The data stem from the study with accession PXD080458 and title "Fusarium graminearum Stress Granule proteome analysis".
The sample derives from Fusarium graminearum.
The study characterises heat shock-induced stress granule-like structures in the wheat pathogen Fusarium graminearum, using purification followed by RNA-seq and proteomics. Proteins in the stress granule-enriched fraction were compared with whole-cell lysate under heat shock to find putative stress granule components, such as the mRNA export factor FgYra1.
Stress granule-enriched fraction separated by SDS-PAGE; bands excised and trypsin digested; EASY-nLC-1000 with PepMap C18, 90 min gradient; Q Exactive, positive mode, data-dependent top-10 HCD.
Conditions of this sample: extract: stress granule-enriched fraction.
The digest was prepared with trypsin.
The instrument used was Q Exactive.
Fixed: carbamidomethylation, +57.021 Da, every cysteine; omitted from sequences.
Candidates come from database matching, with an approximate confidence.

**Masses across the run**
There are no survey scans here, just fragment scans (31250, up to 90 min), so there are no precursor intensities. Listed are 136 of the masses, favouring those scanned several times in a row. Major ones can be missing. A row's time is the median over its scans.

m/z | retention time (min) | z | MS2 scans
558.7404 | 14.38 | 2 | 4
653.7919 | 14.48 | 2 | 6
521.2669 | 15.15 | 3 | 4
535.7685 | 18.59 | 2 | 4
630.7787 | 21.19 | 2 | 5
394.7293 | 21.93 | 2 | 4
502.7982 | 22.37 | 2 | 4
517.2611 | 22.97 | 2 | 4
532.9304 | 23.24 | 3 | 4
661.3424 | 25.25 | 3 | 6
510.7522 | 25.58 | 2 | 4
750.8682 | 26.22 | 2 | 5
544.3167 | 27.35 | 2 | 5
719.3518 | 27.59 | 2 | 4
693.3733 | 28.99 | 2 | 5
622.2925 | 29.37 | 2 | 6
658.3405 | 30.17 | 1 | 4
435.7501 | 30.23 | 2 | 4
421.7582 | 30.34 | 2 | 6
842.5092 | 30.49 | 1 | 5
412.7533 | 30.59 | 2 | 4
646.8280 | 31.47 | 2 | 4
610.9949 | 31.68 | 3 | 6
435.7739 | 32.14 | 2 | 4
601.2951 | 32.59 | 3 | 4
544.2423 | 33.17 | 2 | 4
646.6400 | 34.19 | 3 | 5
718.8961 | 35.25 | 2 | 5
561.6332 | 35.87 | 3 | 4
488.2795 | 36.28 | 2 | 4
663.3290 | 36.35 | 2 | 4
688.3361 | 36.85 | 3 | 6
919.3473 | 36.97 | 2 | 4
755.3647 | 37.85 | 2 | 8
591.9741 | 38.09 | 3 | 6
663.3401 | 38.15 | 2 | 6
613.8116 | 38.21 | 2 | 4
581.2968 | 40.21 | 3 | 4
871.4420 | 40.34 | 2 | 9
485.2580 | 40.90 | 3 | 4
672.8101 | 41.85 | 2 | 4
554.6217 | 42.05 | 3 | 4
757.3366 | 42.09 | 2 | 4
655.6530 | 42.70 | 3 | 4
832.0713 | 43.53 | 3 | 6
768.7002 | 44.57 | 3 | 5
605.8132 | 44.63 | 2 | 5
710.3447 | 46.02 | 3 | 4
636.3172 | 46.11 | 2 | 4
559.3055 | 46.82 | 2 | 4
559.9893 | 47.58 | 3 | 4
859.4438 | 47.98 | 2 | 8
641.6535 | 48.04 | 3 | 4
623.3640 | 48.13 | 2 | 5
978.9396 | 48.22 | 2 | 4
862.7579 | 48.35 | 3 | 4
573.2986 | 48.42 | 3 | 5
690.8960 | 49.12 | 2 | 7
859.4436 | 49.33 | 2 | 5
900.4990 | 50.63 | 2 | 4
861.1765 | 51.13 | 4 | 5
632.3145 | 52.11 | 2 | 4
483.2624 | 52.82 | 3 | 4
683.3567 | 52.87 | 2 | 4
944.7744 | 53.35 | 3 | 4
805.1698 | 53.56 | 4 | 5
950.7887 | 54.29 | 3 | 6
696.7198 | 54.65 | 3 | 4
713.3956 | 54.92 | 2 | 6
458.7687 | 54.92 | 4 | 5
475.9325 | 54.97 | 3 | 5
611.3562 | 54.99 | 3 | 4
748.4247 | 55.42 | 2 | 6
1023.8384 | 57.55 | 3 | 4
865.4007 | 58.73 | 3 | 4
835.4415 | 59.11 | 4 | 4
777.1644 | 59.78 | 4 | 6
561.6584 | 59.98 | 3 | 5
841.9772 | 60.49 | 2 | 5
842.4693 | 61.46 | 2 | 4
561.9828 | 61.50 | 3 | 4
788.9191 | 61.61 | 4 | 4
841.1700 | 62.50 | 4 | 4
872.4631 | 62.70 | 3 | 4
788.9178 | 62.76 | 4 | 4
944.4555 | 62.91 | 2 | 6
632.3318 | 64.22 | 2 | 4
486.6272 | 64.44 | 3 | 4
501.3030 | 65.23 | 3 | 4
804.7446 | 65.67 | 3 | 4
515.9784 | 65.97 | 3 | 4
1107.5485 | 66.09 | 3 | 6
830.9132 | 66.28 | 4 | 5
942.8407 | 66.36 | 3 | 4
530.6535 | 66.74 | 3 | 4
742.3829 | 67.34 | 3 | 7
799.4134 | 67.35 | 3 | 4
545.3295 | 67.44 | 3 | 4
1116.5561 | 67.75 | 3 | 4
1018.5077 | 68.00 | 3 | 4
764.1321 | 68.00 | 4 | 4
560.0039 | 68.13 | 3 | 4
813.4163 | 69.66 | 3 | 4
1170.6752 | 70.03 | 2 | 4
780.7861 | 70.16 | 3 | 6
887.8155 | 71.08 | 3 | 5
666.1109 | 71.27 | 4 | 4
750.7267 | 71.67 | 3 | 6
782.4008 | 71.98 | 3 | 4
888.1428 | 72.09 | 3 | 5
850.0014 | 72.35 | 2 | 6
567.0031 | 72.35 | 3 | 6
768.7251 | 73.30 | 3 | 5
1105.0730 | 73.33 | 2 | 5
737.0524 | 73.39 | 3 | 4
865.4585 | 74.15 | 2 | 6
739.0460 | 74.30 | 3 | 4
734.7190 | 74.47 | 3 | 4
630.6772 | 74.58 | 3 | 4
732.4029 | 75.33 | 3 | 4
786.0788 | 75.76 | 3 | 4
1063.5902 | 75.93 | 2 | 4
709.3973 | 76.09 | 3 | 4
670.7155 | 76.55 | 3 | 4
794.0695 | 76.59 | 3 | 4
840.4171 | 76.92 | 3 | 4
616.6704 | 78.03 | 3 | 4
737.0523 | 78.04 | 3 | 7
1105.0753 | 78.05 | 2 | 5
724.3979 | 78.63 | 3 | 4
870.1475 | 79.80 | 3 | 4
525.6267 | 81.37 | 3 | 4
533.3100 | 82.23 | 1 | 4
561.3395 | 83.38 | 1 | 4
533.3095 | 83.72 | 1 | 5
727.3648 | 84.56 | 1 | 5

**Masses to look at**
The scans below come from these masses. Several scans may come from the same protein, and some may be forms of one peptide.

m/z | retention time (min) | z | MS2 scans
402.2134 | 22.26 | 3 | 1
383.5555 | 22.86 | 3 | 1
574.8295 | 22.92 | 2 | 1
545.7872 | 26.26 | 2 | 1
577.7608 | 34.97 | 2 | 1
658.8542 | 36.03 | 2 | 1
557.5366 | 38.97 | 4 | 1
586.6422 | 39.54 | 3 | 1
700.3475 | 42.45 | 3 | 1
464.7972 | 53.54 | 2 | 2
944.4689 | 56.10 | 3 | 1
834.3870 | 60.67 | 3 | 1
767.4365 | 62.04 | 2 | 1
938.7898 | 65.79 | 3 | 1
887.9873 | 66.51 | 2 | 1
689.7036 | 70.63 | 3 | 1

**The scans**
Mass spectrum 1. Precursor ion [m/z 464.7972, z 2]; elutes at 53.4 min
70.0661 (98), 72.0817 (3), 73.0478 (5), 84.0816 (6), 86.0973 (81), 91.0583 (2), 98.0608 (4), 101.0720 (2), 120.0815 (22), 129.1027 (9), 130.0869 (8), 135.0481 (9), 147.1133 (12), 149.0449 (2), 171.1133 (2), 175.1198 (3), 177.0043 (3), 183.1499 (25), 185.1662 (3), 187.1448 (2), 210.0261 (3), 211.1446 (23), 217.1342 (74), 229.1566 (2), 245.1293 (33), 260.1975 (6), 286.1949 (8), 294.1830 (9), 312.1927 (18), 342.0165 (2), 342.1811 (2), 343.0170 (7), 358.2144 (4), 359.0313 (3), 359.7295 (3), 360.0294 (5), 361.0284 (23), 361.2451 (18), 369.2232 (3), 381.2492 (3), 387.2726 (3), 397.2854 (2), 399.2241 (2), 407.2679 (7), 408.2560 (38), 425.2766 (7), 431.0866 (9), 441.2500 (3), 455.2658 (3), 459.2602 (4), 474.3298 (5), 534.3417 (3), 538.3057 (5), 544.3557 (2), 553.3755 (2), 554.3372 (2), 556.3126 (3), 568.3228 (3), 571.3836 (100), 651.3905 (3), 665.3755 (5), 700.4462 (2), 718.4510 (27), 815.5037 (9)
Match: LPFPITIK 0.99
Annotated peaks: 571.3836 -> y5 | 70.0661 -> Imm-P | 86.0973 -> Imm-L/I | 217.1342 -> internal-PF-CO | 408.2560 -> y7++ | 245.1293 -> internal-PF | 718.4510 -> y6 | 183.1499 -> a2 | 211.1446 -> b2 | 120.0815 -> Imm-F | 312.1927 -> internal-PIT | 361.2451 -> y3 | 147.1133 -> y1 | 294.1830 -> internal-PIT-H2O | 815.5037 -> y7 | 129.1027 -> y1-H2O | 286.1949 -> y5++ | 130.0869 -> y1-NH3 | 425.2766 -> internal-PITI | 260.1975 -> y2 | 84.0816 -> Imm-K-NH3 | 474.3298 -> y4 | 358.2144 -> b3 | 459.2602 -> internal-FPIT | 455.2658 -> b4 | 651.3905 -> b6-H2O | 556.3126 -> internal-PFPIT | 359.7295 -> y6++ | 342.1811 -> internal-PFP | 700.4462 -> y6-H2O | 553.3755 -> y5-H2O | 229.1566 -> y4-NH3++

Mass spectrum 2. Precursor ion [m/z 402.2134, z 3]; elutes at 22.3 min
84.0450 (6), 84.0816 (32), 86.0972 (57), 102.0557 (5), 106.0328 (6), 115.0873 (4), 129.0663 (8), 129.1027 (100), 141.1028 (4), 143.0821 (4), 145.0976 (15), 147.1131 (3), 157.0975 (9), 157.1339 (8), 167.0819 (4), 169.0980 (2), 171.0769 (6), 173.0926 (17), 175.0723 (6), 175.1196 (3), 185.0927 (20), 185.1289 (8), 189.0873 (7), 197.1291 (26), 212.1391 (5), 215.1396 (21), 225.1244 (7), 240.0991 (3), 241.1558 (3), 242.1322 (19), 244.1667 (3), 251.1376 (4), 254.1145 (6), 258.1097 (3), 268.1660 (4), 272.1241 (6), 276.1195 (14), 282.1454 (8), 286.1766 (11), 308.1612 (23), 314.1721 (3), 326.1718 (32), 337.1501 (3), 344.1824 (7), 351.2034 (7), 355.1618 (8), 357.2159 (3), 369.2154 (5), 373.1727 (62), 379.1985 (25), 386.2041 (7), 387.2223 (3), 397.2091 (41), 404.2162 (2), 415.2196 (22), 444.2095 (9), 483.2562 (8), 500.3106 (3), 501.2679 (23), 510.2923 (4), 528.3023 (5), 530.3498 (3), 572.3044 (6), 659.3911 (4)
Match: no peptide assigned

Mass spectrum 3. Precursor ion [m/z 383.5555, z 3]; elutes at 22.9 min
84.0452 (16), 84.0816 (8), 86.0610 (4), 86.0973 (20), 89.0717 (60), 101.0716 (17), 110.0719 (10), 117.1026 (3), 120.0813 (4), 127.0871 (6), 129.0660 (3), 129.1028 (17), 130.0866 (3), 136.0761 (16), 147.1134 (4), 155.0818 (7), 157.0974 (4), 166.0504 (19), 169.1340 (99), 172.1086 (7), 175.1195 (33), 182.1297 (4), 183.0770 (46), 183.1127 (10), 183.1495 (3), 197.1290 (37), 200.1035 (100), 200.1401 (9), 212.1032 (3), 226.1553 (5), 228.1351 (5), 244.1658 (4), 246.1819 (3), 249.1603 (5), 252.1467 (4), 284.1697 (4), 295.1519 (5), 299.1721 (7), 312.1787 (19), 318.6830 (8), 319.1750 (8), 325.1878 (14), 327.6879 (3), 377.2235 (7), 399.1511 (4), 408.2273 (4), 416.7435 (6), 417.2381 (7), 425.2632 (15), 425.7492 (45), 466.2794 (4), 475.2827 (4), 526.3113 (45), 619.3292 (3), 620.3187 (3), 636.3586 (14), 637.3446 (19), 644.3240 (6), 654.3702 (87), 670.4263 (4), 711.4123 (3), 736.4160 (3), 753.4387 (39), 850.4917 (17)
Match: AQVPVQTLHR 0.99
Annotated peaks: 200.1035 -> b2 | 169.1340 -> internal-VP-CO | 654.3702 -> y5 | 183.0770 -> b2-NH3 | 425.7492 -> y7++ | 526.3113 -> y4 | 753.4387 -> y6 | 197.1290 -> internal-VP | 175.1195 -> y1 | 86.0973 -> Imm-L/I | 637.3446 -> y5-NH3 | 312.1787 -> y2 | 850.4917 -> y7 | 101.0716 -> Imm-Q | 84.0452 -> Imm-Q-NH3 | 425.2632 -> y3 | 636.3586 -> y5-H2O | 325.1878 -> internal-QVP | 110.0719 -> Imm-H | 200.1401 -> internal-QV-CO | 318.6830 -> y5-H2O++ | 319.1750 -> y5-NH3++ | 299.1721 -> b3 | 172.1086 -> a2 | 377.2235 -> y6++ | 417.2381 -> y7-NH3++ | 416.7435 -> y7-H2O++ | 228.1351 -> internal-QV | 295.1519 -> y2-NH3 | 475.2827 -> y8++ | 284.1697 -> y7+++ | 466.2794 -> y8-H2O++ | 327.6879 -> y5++ | 736.4160 -> y6-NH3

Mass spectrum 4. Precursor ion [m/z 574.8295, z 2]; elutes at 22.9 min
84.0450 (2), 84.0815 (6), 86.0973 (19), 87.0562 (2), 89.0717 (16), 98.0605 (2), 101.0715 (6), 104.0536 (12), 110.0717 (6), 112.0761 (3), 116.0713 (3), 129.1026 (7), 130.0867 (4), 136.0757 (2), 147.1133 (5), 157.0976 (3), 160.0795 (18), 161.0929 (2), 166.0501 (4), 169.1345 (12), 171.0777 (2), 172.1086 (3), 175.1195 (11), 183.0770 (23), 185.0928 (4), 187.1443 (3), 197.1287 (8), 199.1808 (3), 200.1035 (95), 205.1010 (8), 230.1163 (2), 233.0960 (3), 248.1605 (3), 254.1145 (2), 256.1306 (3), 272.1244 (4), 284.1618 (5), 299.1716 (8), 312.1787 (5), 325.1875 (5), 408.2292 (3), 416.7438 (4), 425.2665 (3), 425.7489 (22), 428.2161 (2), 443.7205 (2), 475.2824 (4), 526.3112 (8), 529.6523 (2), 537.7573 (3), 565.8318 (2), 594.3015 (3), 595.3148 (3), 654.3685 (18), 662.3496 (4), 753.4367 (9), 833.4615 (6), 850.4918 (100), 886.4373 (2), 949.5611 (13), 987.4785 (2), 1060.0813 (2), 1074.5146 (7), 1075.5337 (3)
Same neutral mass as scan 3, at another charge and at about the same time. Recurring here: scan 3's y2, y3, y4, y5, y6, y7, y7++ and y8++.
Match: AQVPVQTLHR 0.99
Annotated peaks: 850.4918 -> y7 | 200.1035 -> b2 | 183.0770 -> b2-NH3 | 425.7489 -> y7++ | 86.0973 -> Imm-L/I | 654.3685 -> y5 | 949.5611 -> y8 | 169.1345 -> internal-VP-CO | 175.1195 -> y1 | 753.4367 -> y6 | 526.3112 -> y4 | 197.1287 -> internal-VP | 299.1716 -> b3 | 833.4615 -> y7-NH3 | 110.0717 -> Imm-H | 101.0715 -> Imm-Q | 325.1875 -> internal-QVP | 312.1787 -> y2 | 475.2824 -> y8++ | 416.7438 -> y7-H2O++ | 425.2665 -> y3 | 172.1086 -> a2 | 84.0450 -> Imm-Q-NH3 | 230.1163 -> internal-QT | 565.8318 -> parent-H2O++

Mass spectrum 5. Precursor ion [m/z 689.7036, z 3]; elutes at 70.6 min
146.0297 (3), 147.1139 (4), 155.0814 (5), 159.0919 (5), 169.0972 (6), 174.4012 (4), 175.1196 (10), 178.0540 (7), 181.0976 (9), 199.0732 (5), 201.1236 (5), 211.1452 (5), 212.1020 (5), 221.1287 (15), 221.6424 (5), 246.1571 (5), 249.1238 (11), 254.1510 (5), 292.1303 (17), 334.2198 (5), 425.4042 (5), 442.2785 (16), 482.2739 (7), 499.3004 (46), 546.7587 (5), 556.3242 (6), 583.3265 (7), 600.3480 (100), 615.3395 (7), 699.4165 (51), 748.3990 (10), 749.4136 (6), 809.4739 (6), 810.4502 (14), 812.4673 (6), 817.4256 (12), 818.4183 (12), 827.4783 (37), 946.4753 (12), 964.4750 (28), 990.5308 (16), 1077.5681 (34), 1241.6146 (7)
Match: FPGVSLFSEIYQVTGPVAR 0.99
Annotated peaks: 600.3480 -> y6 | 699.4165 -> y7 | 499.3004 -> y5 | 827.4783 -> y8 | 1077.5681 -> b10 | 964.4750 -> b9 | 292.1303 -> internal-YQ | 990.5308 -> y9 | 442.2785 -> y4 | 810.4502 -> y8-NH3 | 817.4256 -> b8-H2O | 946.4753 -> b9-H2O | 748.3990 -> b7 | 175.1196 -> y1 | 482.2739 -> y5-NH3 | 583.3265 -> b6-H2O | 809.4739 -> y8-H2O | 221.6424 -> y4++ | 254.1510 -> internal-PGV | 201.1236 -> internal-SL | 246.1571 -> y2 | 155.0814 -> internal-PG

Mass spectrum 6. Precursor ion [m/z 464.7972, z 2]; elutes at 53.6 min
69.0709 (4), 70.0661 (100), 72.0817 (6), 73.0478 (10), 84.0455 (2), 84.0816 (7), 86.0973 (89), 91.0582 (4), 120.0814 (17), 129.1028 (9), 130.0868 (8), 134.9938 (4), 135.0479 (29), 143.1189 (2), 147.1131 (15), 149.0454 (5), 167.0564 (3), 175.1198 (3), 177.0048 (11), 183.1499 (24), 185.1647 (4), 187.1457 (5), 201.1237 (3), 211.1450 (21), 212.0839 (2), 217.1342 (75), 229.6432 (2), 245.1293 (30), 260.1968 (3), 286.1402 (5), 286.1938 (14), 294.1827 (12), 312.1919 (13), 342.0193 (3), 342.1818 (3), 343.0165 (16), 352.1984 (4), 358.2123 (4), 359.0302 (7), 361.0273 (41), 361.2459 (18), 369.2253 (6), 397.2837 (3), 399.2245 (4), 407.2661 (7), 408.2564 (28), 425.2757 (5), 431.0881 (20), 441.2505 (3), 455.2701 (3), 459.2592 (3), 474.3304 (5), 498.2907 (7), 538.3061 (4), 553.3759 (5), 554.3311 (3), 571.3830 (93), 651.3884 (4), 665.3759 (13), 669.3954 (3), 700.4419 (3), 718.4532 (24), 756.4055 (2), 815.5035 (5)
The same precursor as scan 1 and at about the same time. The peaks in common include scan 1's y2, y3, y4, y5, y5++, y6, y7 and y7++.
Match: LPFPITIK 0.99
Annotated peaks: 70.0661 -> Imm-P | 571.3830 -> y5 | 86.0973 -> Imm-L/I | 217.1342 -> internal-PF-CO | 245.1293 -> internal-PF | 408.2564 -> y7++ | 718.4532 -> y6 | 183.1499 -> a2 | 211.1450 -> b2 | 361.2459 -> y3 | 120.0814 -> Imm-F | 147.1131 -> y1 | 286.1938 -> y5++ | 312.1919 -> internal-PIT | 294.1827 -> internal-PIT-H2O | 129.1028 -> y1-H2O | 130.0868 -> y1-NH3 | 84.0816 -> Imm-K-NH3 | 474.3304 -> y4 | 815.5035 -> y7 | 425.2757 -> internal-PITI | 553.3759 -> y5-H2O | 651.3884 -> b6-H2O | 358.2123 -> b3 | 700.4419 -> y6-H2O | 260.1968 -> y2 | 459.2592 -> internal-FPIT | 342.1818 -> internal-PFP | 455.2701 -> b4 | 669.3954 -> b6

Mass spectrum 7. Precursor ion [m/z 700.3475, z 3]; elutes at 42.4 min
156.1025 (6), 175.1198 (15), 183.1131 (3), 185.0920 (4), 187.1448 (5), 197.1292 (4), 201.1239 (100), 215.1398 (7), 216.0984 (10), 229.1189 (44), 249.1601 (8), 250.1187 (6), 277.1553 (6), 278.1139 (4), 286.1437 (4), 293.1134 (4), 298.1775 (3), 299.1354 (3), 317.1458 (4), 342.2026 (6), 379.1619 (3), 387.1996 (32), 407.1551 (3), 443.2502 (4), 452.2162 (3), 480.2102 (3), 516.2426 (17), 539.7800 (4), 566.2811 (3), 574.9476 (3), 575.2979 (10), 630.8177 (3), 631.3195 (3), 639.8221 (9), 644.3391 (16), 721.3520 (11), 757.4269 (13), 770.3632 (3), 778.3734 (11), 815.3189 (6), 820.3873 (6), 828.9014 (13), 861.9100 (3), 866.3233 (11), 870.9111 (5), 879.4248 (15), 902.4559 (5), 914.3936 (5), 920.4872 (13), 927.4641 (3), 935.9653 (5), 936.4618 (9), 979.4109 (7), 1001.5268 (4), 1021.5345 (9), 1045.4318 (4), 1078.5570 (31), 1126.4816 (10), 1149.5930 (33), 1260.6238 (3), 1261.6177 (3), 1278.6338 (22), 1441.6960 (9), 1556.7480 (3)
Match: DILTTNYEAGTYLKEPDR 0.99
Annotated peaks: 201.1239 -> a2 | 229.1189 -> b2 | 1149.5930 -> y10 | 387.1996 -> y3 | 1078.5570 -> y9 | 1278.6338 -> y11 | 516.2426 -> y4 | 644.3391 -> y5 | 175.1198 -> y1 | 879.4248 -> y15++ | 828.9014 -> y14++ | 920.4872 -> y7 | 757.4269 -> y6 | 778.3734 -> y13++ | 721.3520 -> y12++ | 575.2979 -> y10++ | 216.0984 -> internal-TN | 1441.6960 -> y12 | 1021.5345 -> y8 | 639.8221 -> y11++ | 936.4618 -> y16++ 13C | 249.1601 -> internal-YL-CO | 215.1398 -> internal-LT | 250.1187 -> internal-NY-CO | 820.3873 -> y14-NH3++ | 342.2026 -> b3 | 277.1553 -> internal-YL | 187.1448 -> internal-LT-CO | 935.9653 -> y16++ | 870.9111 -> y15-NH3++ | 539.7800 -> y9++ | 443.2502 -> b4 | 197.1292 -> internal-LT-H2O | 293.1134 -> internal-YE | 317.1458 -> internal-TTN | 278.1139 -> internal-NY | 407.1551 -> internal-NYE | 1261.6177 -> y11-NH3 | 480.2102 -> internal-TTNY | 1260.6238 -> y11-H2O | 299.1354 -> internal-TTN-H2O | 631.3195 -> y11-H2O++ 13C | 379.1619 -> internal-TNY | 630.8177 -> y11-H2O++

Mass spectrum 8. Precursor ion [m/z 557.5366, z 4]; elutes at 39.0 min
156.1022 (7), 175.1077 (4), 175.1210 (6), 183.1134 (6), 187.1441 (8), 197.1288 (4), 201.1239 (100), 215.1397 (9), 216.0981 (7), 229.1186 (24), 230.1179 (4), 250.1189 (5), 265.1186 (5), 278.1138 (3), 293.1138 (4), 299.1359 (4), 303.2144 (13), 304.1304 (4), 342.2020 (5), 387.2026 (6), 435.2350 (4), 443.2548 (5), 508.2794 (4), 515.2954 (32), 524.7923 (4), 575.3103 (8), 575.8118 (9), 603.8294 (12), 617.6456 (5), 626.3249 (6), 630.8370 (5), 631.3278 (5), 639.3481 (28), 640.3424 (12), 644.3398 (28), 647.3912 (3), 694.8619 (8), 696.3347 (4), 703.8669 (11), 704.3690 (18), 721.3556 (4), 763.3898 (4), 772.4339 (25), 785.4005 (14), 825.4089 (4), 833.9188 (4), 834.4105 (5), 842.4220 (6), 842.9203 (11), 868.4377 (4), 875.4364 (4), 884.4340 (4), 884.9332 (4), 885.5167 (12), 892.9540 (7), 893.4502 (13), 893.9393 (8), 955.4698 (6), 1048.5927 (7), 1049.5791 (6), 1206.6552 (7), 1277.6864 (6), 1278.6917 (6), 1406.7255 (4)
Relative to scan 7, this peptide measures about 128.10 Da heavier. Recurring here: scan 7's b2, b3 and b4. Shifted by that mass: that scan's y1 to 303.2144 (y2 here), y3 to 515.2954 (y4 here), y4 to 644.3398 (y5 here), y5 to 772.4339 (y6 here), y6 to 885.5167 (y7 here).
Match: DILTTNYEAGTYLKEPDRK 0.99
Annotated peaks: 201.1239 -> a2 | 515.2954 -> y4 | 639.3481 -> y11++ | 644.3398 -> y5 | 772.4339 -> y6 | 229.1186 -> b2 | 704.3690 -> y12++ 13C | 785.4005 -> y13++ | 893.4502 -> y15++ 13C | 303.2144 -> y2 | 603.8294 -> y10++ | 885.5167 -> y7 | 703.8669 -> y12++ | 842.9203 -> y14++ 13C | 215.1397 -> internal-LT | 575.8118 -> y9++ 13C | 187.1441 -> internal-LT-CO | 694.8619 -> y12-H2O++ | 575.3103 -> y9++ | 216.0981 -> internal-TN | 1048.5927 -> y8 | 1206.6552 -> y10 | 892.9540 -> y15++ | 842.4220 -> y14++ | 1278.6917 -> y11 13C | 626.3249 -> y5-H2O | 1277.6864 -> y11 | 443.2548 -> b4 | 250.1189 -> internal-NY-CO | 265.1186 -> internal-TY | 630.8370 -> y11-NH3++ | 342.2020 -> b3 | 197.1288 -> internal-LT-H2O | 884.9332 -> y15-NH3++ 13C | 293.1138 -> internal-YE | 1406.7255 -> y12 | 524.7923 -> y8++ | 833.9188 -> y14-NH3++ | 884.4340 -> y15-NH3++ | 278.1138 -> internal-NY

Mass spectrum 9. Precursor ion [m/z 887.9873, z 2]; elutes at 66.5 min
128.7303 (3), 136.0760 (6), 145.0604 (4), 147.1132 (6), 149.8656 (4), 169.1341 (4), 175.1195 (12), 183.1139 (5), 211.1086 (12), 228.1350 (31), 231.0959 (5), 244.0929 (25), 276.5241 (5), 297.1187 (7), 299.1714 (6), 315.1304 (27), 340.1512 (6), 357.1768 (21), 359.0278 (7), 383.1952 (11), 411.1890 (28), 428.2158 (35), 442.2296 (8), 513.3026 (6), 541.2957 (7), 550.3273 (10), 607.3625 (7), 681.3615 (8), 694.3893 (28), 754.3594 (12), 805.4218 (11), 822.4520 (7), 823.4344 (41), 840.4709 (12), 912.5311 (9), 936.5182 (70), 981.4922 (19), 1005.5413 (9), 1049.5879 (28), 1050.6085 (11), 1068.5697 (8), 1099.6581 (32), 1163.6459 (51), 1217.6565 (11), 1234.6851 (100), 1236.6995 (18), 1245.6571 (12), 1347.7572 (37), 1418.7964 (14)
Match: LNEAIANLIESYGLVR 0.99
Annotated peaks: 1234.6851 -> y11 | 936.5182 -> y8 | 1163.6459 -> y10 | 823.4344 -> y7 | 1347.7572 -> y12 | 428.2158 -> b4 | 228.1350 -> b2 | 411.1890 -> b4-NH3 | 694.3893 -> y6 | 315.1304 -> internal-NEA | 244.0929 -> internal-NE | 357.1768 -> b3 | 1418.7964 -> y13 | 175.1195 -> y1 | 211.1086 -> b2-NH3 | 805.4218 -> y7-H2O | 1217.6565 -> y11-NH3 | 607.3625 -> y5 | 541.2957 -> b5 | 297.1187 -> internal-NEA-H2O | 136.0760 -> Imm-Y | 340.1512 -> b3-NH3 | 513.3026 -> a5 | 299.1714 -> internal-IAN

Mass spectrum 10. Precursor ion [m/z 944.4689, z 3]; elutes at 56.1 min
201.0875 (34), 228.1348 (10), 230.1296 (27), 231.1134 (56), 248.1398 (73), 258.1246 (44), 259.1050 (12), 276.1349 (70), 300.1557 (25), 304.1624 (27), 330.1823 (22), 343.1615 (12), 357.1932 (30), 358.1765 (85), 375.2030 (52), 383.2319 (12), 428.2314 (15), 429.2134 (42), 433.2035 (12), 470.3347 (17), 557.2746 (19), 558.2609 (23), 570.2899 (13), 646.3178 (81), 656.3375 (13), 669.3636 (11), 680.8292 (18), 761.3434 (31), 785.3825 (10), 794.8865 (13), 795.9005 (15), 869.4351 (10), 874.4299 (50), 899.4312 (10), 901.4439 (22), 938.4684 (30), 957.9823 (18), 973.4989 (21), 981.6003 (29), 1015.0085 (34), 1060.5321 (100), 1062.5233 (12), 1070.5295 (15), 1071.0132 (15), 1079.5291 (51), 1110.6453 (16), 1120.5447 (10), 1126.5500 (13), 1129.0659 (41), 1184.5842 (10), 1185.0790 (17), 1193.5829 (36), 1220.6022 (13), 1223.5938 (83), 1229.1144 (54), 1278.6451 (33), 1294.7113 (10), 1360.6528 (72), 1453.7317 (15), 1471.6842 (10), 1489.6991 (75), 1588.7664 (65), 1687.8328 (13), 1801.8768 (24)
Match: QFVAEVENLNVVEHYSVLDNVEER 0.99
Annotated peaks: 1060.5321 -> y9 | 358.1765 -> b3-NH3 | 1223.5938 -> y10 | 646.3178 -> y5 | 1489.6991 -> y12 | 248.1398 -> a2 | 1360.6528 -> y11 | 276.1349 -> b2 | 1588.7664 -> y13 | 375.2030 -> b3 | 1079.5291 -> y18++ | 874.4299 -> y7 | 258.1246 -> b2-H2O | 429.2134 -> b4-NH3 | 1129.0659 -> y19++ | 1193.5829 -> y20++ | 1015.0085 -> y17++ | 201.0875 -> internal-AE | 1278.6451 -> y22++ | 761.3434 -> y6 | 938.4684 -> parent-H2O+++ | 357.1932 -> b3-H2O | 304.1624 -> y2 | 300.1557 -> internal-VAE | 1801.8768 -> y15 | 558.2609 -> b5-NH3 | 901.4439 -> y15++ | 973.4989 -> y8 | 557.2746 -> b5-H2O | 680.8292 -> y11++ | 957.9823 -> y16++ | 1185.0790 -> y20-NH3++ | 1071.0132 -> y18-NH3++ | 1453.7317 -> b13-H2O | 1070.5295 -> y18-H2O++ | 428.2314 -> b4-H2O | 795.9005 -> b14-H2O++ | 794.8865 -> y13++ | 1126.5500 -> b10-H2O | 656.3375 -> b6-H2O | 1687.8328 -> y14 | 433.2035 -> y3 | 343.1615 -> internal-VEN | 1184.5842 -> y20-H2O++ | 228.1348 -> internal-NL | 1120.5447 -> y19-NH3++ | 899.4312 -> b8-H2O | 1471.6842 -> y12-H2O | 785.3825 -> b7-H2O

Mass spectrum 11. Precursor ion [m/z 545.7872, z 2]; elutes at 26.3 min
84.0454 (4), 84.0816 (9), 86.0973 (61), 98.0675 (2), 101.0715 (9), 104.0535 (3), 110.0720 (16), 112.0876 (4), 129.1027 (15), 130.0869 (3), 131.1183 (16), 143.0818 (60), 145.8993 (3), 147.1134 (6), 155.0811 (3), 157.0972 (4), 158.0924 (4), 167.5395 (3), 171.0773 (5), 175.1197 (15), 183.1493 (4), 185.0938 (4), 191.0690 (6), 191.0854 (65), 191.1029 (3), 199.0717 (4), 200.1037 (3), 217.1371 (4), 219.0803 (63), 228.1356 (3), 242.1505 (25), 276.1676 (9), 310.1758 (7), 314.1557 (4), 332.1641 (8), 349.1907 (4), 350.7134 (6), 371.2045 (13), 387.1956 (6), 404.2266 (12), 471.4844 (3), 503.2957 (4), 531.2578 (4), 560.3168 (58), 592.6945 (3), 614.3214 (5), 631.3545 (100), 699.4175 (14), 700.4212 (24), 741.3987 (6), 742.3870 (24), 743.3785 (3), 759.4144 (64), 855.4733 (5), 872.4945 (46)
Match: SMLQAGVQTR 0.99
Annotated peaks: 631.3545 -> y6 | 191.0854 -> a2 | 759.4144 -> y7 | 219.0803 -> b2 | 86.0973 -> Imm-L/I | 560.3168 -> y5 | 872.4945 -> y8 | 242.1505 -> internal-LQ | 742.3870 -> y7-NH3 | 175.1197 -> y1 | 129.1027 -> internal-GV-CO | 371.2045 -> y7-H2O++ | 404.2266 -> y3 | 101.0715 -> Imm-Q | 276.1676 -> y2 | 332.1641 -> b3 | 741.3987 -> y7-H2O | 387.1956 -> y3-NH3 | 614.3214 -> y6-NH3 | 855.4733 -> y8-NH3 | 84.0454 -> Imm-Q-NH3 | 314.1557 -> b3-H2O | 157.0972 -> internal-GV | 158.0924 -> y1-NH3 | 112.0876 -> Imm-R-NH3 | 503.2957 -> y4 | 531.2578 -> b5 | 200.1037 -> internal-QA | 104.0535 -> Imm-M | 228.1356 -> internal-VQ

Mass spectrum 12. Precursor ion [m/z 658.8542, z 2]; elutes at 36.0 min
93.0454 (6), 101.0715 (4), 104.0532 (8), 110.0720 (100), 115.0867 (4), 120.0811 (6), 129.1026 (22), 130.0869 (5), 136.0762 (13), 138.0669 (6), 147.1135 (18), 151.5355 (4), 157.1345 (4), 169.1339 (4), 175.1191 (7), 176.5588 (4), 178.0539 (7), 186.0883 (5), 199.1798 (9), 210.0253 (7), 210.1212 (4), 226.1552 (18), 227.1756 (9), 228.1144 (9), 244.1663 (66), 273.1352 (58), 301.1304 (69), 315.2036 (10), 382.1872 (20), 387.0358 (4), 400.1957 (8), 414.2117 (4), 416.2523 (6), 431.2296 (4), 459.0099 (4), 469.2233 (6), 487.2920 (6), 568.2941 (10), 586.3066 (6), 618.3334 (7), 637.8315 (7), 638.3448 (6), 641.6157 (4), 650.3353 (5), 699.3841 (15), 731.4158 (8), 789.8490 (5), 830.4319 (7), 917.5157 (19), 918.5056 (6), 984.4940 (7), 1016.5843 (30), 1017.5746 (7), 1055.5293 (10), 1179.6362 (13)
Match: HYVSVLMATAPK 0.99
Annotated peaks: 110.0720 -> Imm-H | 301.1304 -> b2 | 244.1663 -> y2 | 273.1352 -> a2 | 1016.5843 -> y10 | 129.1026 -> y1-H2O | 382.1872 -> b3-H2O | 917.5157 -> y9 | 147.1135 -> y1 | 226.1552 -> y2-H2O | 699.3841 -> b6 | 136.0762 -> Imm-Y | 1055.5293 -> b10-H2O | 315.2036 -> y3 | 568.2941 -> b5-H2O | 400.1957 -> b3 | 731.4158 -> y7 | 104.0532 -> Imm-M | 830.4319 -> b7 | 618.3334 -> y6 | 984.4940 -> b9-H2O | 416.2523 -> y4 | 487.2920 -> y5 | 469.2233 -> b4-H2O | 130.0869 -> y1-NH3

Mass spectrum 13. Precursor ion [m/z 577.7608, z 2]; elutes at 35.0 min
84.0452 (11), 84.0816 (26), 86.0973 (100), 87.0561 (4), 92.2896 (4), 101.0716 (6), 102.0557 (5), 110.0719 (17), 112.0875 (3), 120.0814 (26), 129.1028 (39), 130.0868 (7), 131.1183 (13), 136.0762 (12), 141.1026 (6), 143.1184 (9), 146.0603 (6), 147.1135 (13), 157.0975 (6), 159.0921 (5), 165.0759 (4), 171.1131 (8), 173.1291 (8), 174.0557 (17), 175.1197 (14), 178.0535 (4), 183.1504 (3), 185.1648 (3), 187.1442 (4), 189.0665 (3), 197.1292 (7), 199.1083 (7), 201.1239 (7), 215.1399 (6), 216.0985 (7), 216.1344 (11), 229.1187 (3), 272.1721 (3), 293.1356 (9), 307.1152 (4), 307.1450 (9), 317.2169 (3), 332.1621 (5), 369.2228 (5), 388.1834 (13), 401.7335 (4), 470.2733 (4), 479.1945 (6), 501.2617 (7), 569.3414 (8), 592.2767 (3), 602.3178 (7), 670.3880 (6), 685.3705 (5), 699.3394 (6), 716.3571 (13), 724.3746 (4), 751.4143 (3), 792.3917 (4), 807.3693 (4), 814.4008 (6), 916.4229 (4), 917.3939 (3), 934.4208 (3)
Match: none found

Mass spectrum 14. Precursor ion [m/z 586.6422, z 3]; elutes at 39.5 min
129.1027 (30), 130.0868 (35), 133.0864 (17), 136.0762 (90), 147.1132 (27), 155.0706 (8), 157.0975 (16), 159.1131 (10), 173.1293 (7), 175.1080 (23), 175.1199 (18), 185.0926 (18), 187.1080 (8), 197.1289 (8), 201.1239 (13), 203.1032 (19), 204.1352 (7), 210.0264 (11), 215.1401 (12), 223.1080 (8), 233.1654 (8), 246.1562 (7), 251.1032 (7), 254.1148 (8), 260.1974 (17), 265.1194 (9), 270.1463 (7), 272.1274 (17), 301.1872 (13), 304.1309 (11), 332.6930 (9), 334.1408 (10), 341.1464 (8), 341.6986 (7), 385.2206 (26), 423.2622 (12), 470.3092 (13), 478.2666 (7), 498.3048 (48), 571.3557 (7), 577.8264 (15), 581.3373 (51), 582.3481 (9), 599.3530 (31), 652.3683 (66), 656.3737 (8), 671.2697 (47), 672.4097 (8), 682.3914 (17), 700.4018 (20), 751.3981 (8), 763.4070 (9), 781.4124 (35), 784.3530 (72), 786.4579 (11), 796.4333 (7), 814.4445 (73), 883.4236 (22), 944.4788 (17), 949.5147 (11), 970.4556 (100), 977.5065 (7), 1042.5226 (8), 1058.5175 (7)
Match: RDILTTNYEAGTYLK 0.99
Annotated peaks: 136.0762 -> Imm-Y | 814.4445 -> b7 | 652.3683 -> y6 | 498.3048 -> b4 | 130.0868 -> y1-NH3 | 781.4124 -> y7 | 599.3530 -> b5 | 129.1027 -> y1-H2O | 147.1132 -> y1 | 385.2206 -> b3 | 175.1080 -> internal-TT-CO | 700.4018 -> b6 | 203.1032 -> internal-TT | 185.0926 -> internal-TT-H2O | 682.3914 -> b6-H2O | 944.4788 -> y8 | 260.1974 -> y2 | 470.3092 -> a4 | 423.2622 -> y3 | 215.1401 -> internal-LT | 949.5147 -> a8 | 265.1194 -> internal-TY | 763.4070 -> y7-H2O | 197.1289 -> internal-LT-H2O | 672.4097 -> a6 | 571.3557 -> a5 | 1058.5175 -> y9 | 341.6986 -> b6-H2O++ | 796.4333 -> b7-H2O | 977.5065 -> b8

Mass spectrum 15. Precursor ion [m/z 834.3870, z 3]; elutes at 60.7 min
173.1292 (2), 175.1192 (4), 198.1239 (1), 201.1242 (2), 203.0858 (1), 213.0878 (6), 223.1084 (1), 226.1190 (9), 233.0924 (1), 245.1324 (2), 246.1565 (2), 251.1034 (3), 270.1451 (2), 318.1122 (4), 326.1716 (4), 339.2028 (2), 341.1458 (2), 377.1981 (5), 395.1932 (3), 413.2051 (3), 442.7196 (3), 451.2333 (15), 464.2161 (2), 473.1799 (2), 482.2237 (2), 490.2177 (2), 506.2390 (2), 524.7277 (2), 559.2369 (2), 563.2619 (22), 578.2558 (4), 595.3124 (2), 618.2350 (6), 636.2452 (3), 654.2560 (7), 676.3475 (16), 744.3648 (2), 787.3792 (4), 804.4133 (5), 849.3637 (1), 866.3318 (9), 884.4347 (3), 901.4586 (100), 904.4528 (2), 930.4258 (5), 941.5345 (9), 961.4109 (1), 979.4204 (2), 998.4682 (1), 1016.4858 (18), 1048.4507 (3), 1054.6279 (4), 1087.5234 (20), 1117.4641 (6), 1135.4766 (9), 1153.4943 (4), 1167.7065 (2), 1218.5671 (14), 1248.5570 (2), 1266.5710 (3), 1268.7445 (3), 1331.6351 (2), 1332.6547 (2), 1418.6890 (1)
Match: unknown

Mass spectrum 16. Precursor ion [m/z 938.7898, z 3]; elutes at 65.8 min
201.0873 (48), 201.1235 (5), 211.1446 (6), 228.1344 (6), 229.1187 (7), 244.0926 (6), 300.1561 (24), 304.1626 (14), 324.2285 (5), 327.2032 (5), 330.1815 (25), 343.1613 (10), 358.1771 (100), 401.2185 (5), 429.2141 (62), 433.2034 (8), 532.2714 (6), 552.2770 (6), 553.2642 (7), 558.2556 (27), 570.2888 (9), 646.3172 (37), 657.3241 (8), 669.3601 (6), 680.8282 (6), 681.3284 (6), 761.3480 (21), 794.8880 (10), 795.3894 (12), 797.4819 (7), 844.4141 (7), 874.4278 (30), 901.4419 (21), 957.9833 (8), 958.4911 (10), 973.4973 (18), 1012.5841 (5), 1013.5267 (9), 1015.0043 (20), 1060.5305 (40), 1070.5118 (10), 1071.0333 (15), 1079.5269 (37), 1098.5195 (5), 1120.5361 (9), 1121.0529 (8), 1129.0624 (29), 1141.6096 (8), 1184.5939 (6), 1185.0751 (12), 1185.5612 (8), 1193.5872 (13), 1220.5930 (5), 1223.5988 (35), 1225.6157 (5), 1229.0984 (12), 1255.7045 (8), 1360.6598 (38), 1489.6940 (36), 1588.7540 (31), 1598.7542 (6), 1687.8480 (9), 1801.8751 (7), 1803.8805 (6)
Relative to scan 10, this peptide measures about 17.04 Da lighter. Recurring here: that scan's y14, y15, y15++, y16++, y17++, y18++, y19++ and y20++.
Match: (-17.03)-QFVAEVENLNVVEHYSVLDNVEER 0.99
Annotated peaks: 358.1771 -> b3 | 429.2141 -> b4 | 201.0873 -> internal-AE | 1060.5305 -> y9 | 1360.6598 -> y11 | 1079.5269 -> y18++ | 646.3172 -> y5 | 1489.6940 -> y12 | 1223.5988 -> y10 | 1588.7540 -> y13 | 874.4278 -> y7 | 1129.0624 -> y19++ | 558.2556 -> b5 | 330.1815 -> a3 | 300.1561 -> internal-VAE | 901.4419 -> y15++ | 761.3480 -> y6 | 1015.0043 -> y17++ | 973.4973 -> y8 | 304.1626 -> y2 | 1193.5872 -> y20++ | 795.3894 -> y13++ 13C | 1229.0984 -> y21++ | 1185.0751 -> y20-NH3++ | 343.1613 -> internal-VEN | 958.4911 -> y16++ 13C | 794.8880 -> y13++ | 1070.5118 -> y18-H2O++ | 1120.5361 -> y19-NH3++ | 1687.8480 -> y14 | 657.3241 -> b6 | 433.2034 -> y3 | 957.9833 -> y16++ | 229.1187 -> internal-EV | 1801.8751 -> y15 | 844.4141 -> y14++ | 681.3284 -> y11++ 13C | 532.2714 -> y4 | 680.8282 -> y11++ | 228.1344 -> internal-NL | 244.0926 -> internal-EN | 1220.5930 -> y21-NH3++ | 201.1235 -> internal-EV-CO | 401.2185 -> a4 | 327.2032 -> internal-LNV

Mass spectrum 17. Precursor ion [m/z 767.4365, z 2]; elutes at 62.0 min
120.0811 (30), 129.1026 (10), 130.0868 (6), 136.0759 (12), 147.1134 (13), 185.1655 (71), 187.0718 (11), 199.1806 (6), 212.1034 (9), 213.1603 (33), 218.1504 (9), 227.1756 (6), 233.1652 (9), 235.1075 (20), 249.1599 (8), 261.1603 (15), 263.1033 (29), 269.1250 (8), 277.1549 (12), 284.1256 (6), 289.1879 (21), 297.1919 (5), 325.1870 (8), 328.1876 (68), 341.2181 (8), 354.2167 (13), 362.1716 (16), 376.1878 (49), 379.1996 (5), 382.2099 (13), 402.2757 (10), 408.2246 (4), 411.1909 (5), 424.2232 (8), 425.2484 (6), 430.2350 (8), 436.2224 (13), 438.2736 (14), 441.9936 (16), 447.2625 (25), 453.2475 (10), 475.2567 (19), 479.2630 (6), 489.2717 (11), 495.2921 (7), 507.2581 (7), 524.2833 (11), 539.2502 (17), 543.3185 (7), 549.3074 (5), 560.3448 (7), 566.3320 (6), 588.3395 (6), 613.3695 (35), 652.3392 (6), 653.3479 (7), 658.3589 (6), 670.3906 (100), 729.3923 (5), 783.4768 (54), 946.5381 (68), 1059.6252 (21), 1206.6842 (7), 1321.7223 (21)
Match: LVDFLYLGPNIAAK 0.99
Annotated peaks: 670.3906 -> y7 | 185.1655 -> a2 | 328.1876 -> b3 | 946.5381 -> y9 | 783.4768 -> y8 | 376.1878 -> internal-DFL | 613.3695 -> y6 | 213.1603 -> b2 | 120.0811 -> Imm-F | 263.1033 -> internal-DF | 447.2625 -> a4 | 1059.6252 -> y10 | 289.1879 -> y3 | 1321.7223 -> y12 | 235.1075 -> internal-DF-CO | 475.2567 -> b4 | 539.2502 -> internal-DFLY | 362.1716 -> internal-VDF | 261.1603 -> internal-FL | 147.1134 -> y1 | 382.2099 -> internal-LGPN | 136.0759 -> Imm-Y | 277.1549 -> internal-LY | 129.1026 -> y1-H2O | 402.2757 -> y4 | 218.1504 -> y2 | 233.1652 -> internal-FL-CO | 212.1034 -> internal-PN | 325.1870 -> internal-PNI | 269.1250 -> internal-GPN | 249.1599 -> internal-LY-CO | 424.2232 -> internal-FLY | 1206.6842 -> y11 | 560.3448 -> a5 | 130.0868 -> y1-NH3 | 588.3395 -> b5

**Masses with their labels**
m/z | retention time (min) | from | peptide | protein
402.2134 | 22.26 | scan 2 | unlabelled | -
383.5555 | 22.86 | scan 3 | AQVPVQTLHR | ER membrane protein complex subunit 3 (A0A2H3H399)
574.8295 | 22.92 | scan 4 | AQVPVQTLHR | ER membrane protein complex subunit 3 (A0A2H3H399)
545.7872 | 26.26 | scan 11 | SMLQAGVQTR | ER membrane protein complex subunit 3 (A0A2H3H399)
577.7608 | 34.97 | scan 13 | unlabelled | -
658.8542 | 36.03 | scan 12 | HYVSVLMATAPK | ER membrane protein complex subunit 3 (A0A2H3H399)
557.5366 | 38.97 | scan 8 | DILTTNYEAGTYLKEPDRK | ER membrane protein complex subunit 3 (A0A2H3H399)
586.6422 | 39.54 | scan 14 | RDILTTNYEAGTYLK | ER membrane protein complex subunit 3 (A0A2H3H399)
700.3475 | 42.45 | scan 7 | DILTTNYEAGTYLKEPDR | ER membrane protein complex subunit 3 (A0A2H3H399)
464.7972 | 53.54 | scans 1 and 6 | LPFPITIK | ER membrane protein complex subunit 3 (A0A2H3H399)
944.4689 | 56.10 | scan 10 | QFVAEVENLNVVEHYSVLDNVEER | ER membrane protein complex subunit 3 (A0A2H3H399)
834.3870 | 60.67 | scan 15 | unlabelled | -
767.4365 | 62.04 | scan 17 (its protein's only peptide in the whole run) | LVDFLYLGPNIAAK | Tyrosine specific protein phosphatases domain-containing protein (A0A2H3H684) (rests on one peptide)
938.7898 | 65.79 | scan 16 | (-17.03)-QFVAEVENLNVVEHYSVLDNVEER | ER membrane protein complex subunit 3 (A0A2H3H399)
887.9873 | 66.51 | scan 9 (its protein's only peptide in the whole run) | LNEAIANLIESYGLVR | GPN-loop GTPase 2 (A0A4U9EV24) (rests on one peptide)
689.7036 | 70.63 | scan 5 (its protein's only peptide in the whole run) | FPGVSLFSEIYQVTGPVAR | Dienelactone hydrolase domain-containing protein (A0A2H3H9N0) (rests on one peptide)

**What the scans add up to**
- Scans 1, 3, 4, 6, 7, 8, 10, 11, 12, 14 and 16: 8 peptides of ER membrane protein complex subunit 3 (FUG_LOCUS472491, A0A2H3H399, Gibberella zeae). These scans cover residues 2-11, 35-46, 81-100, 150-157, 160-169 and 230-253 of its 260 residues.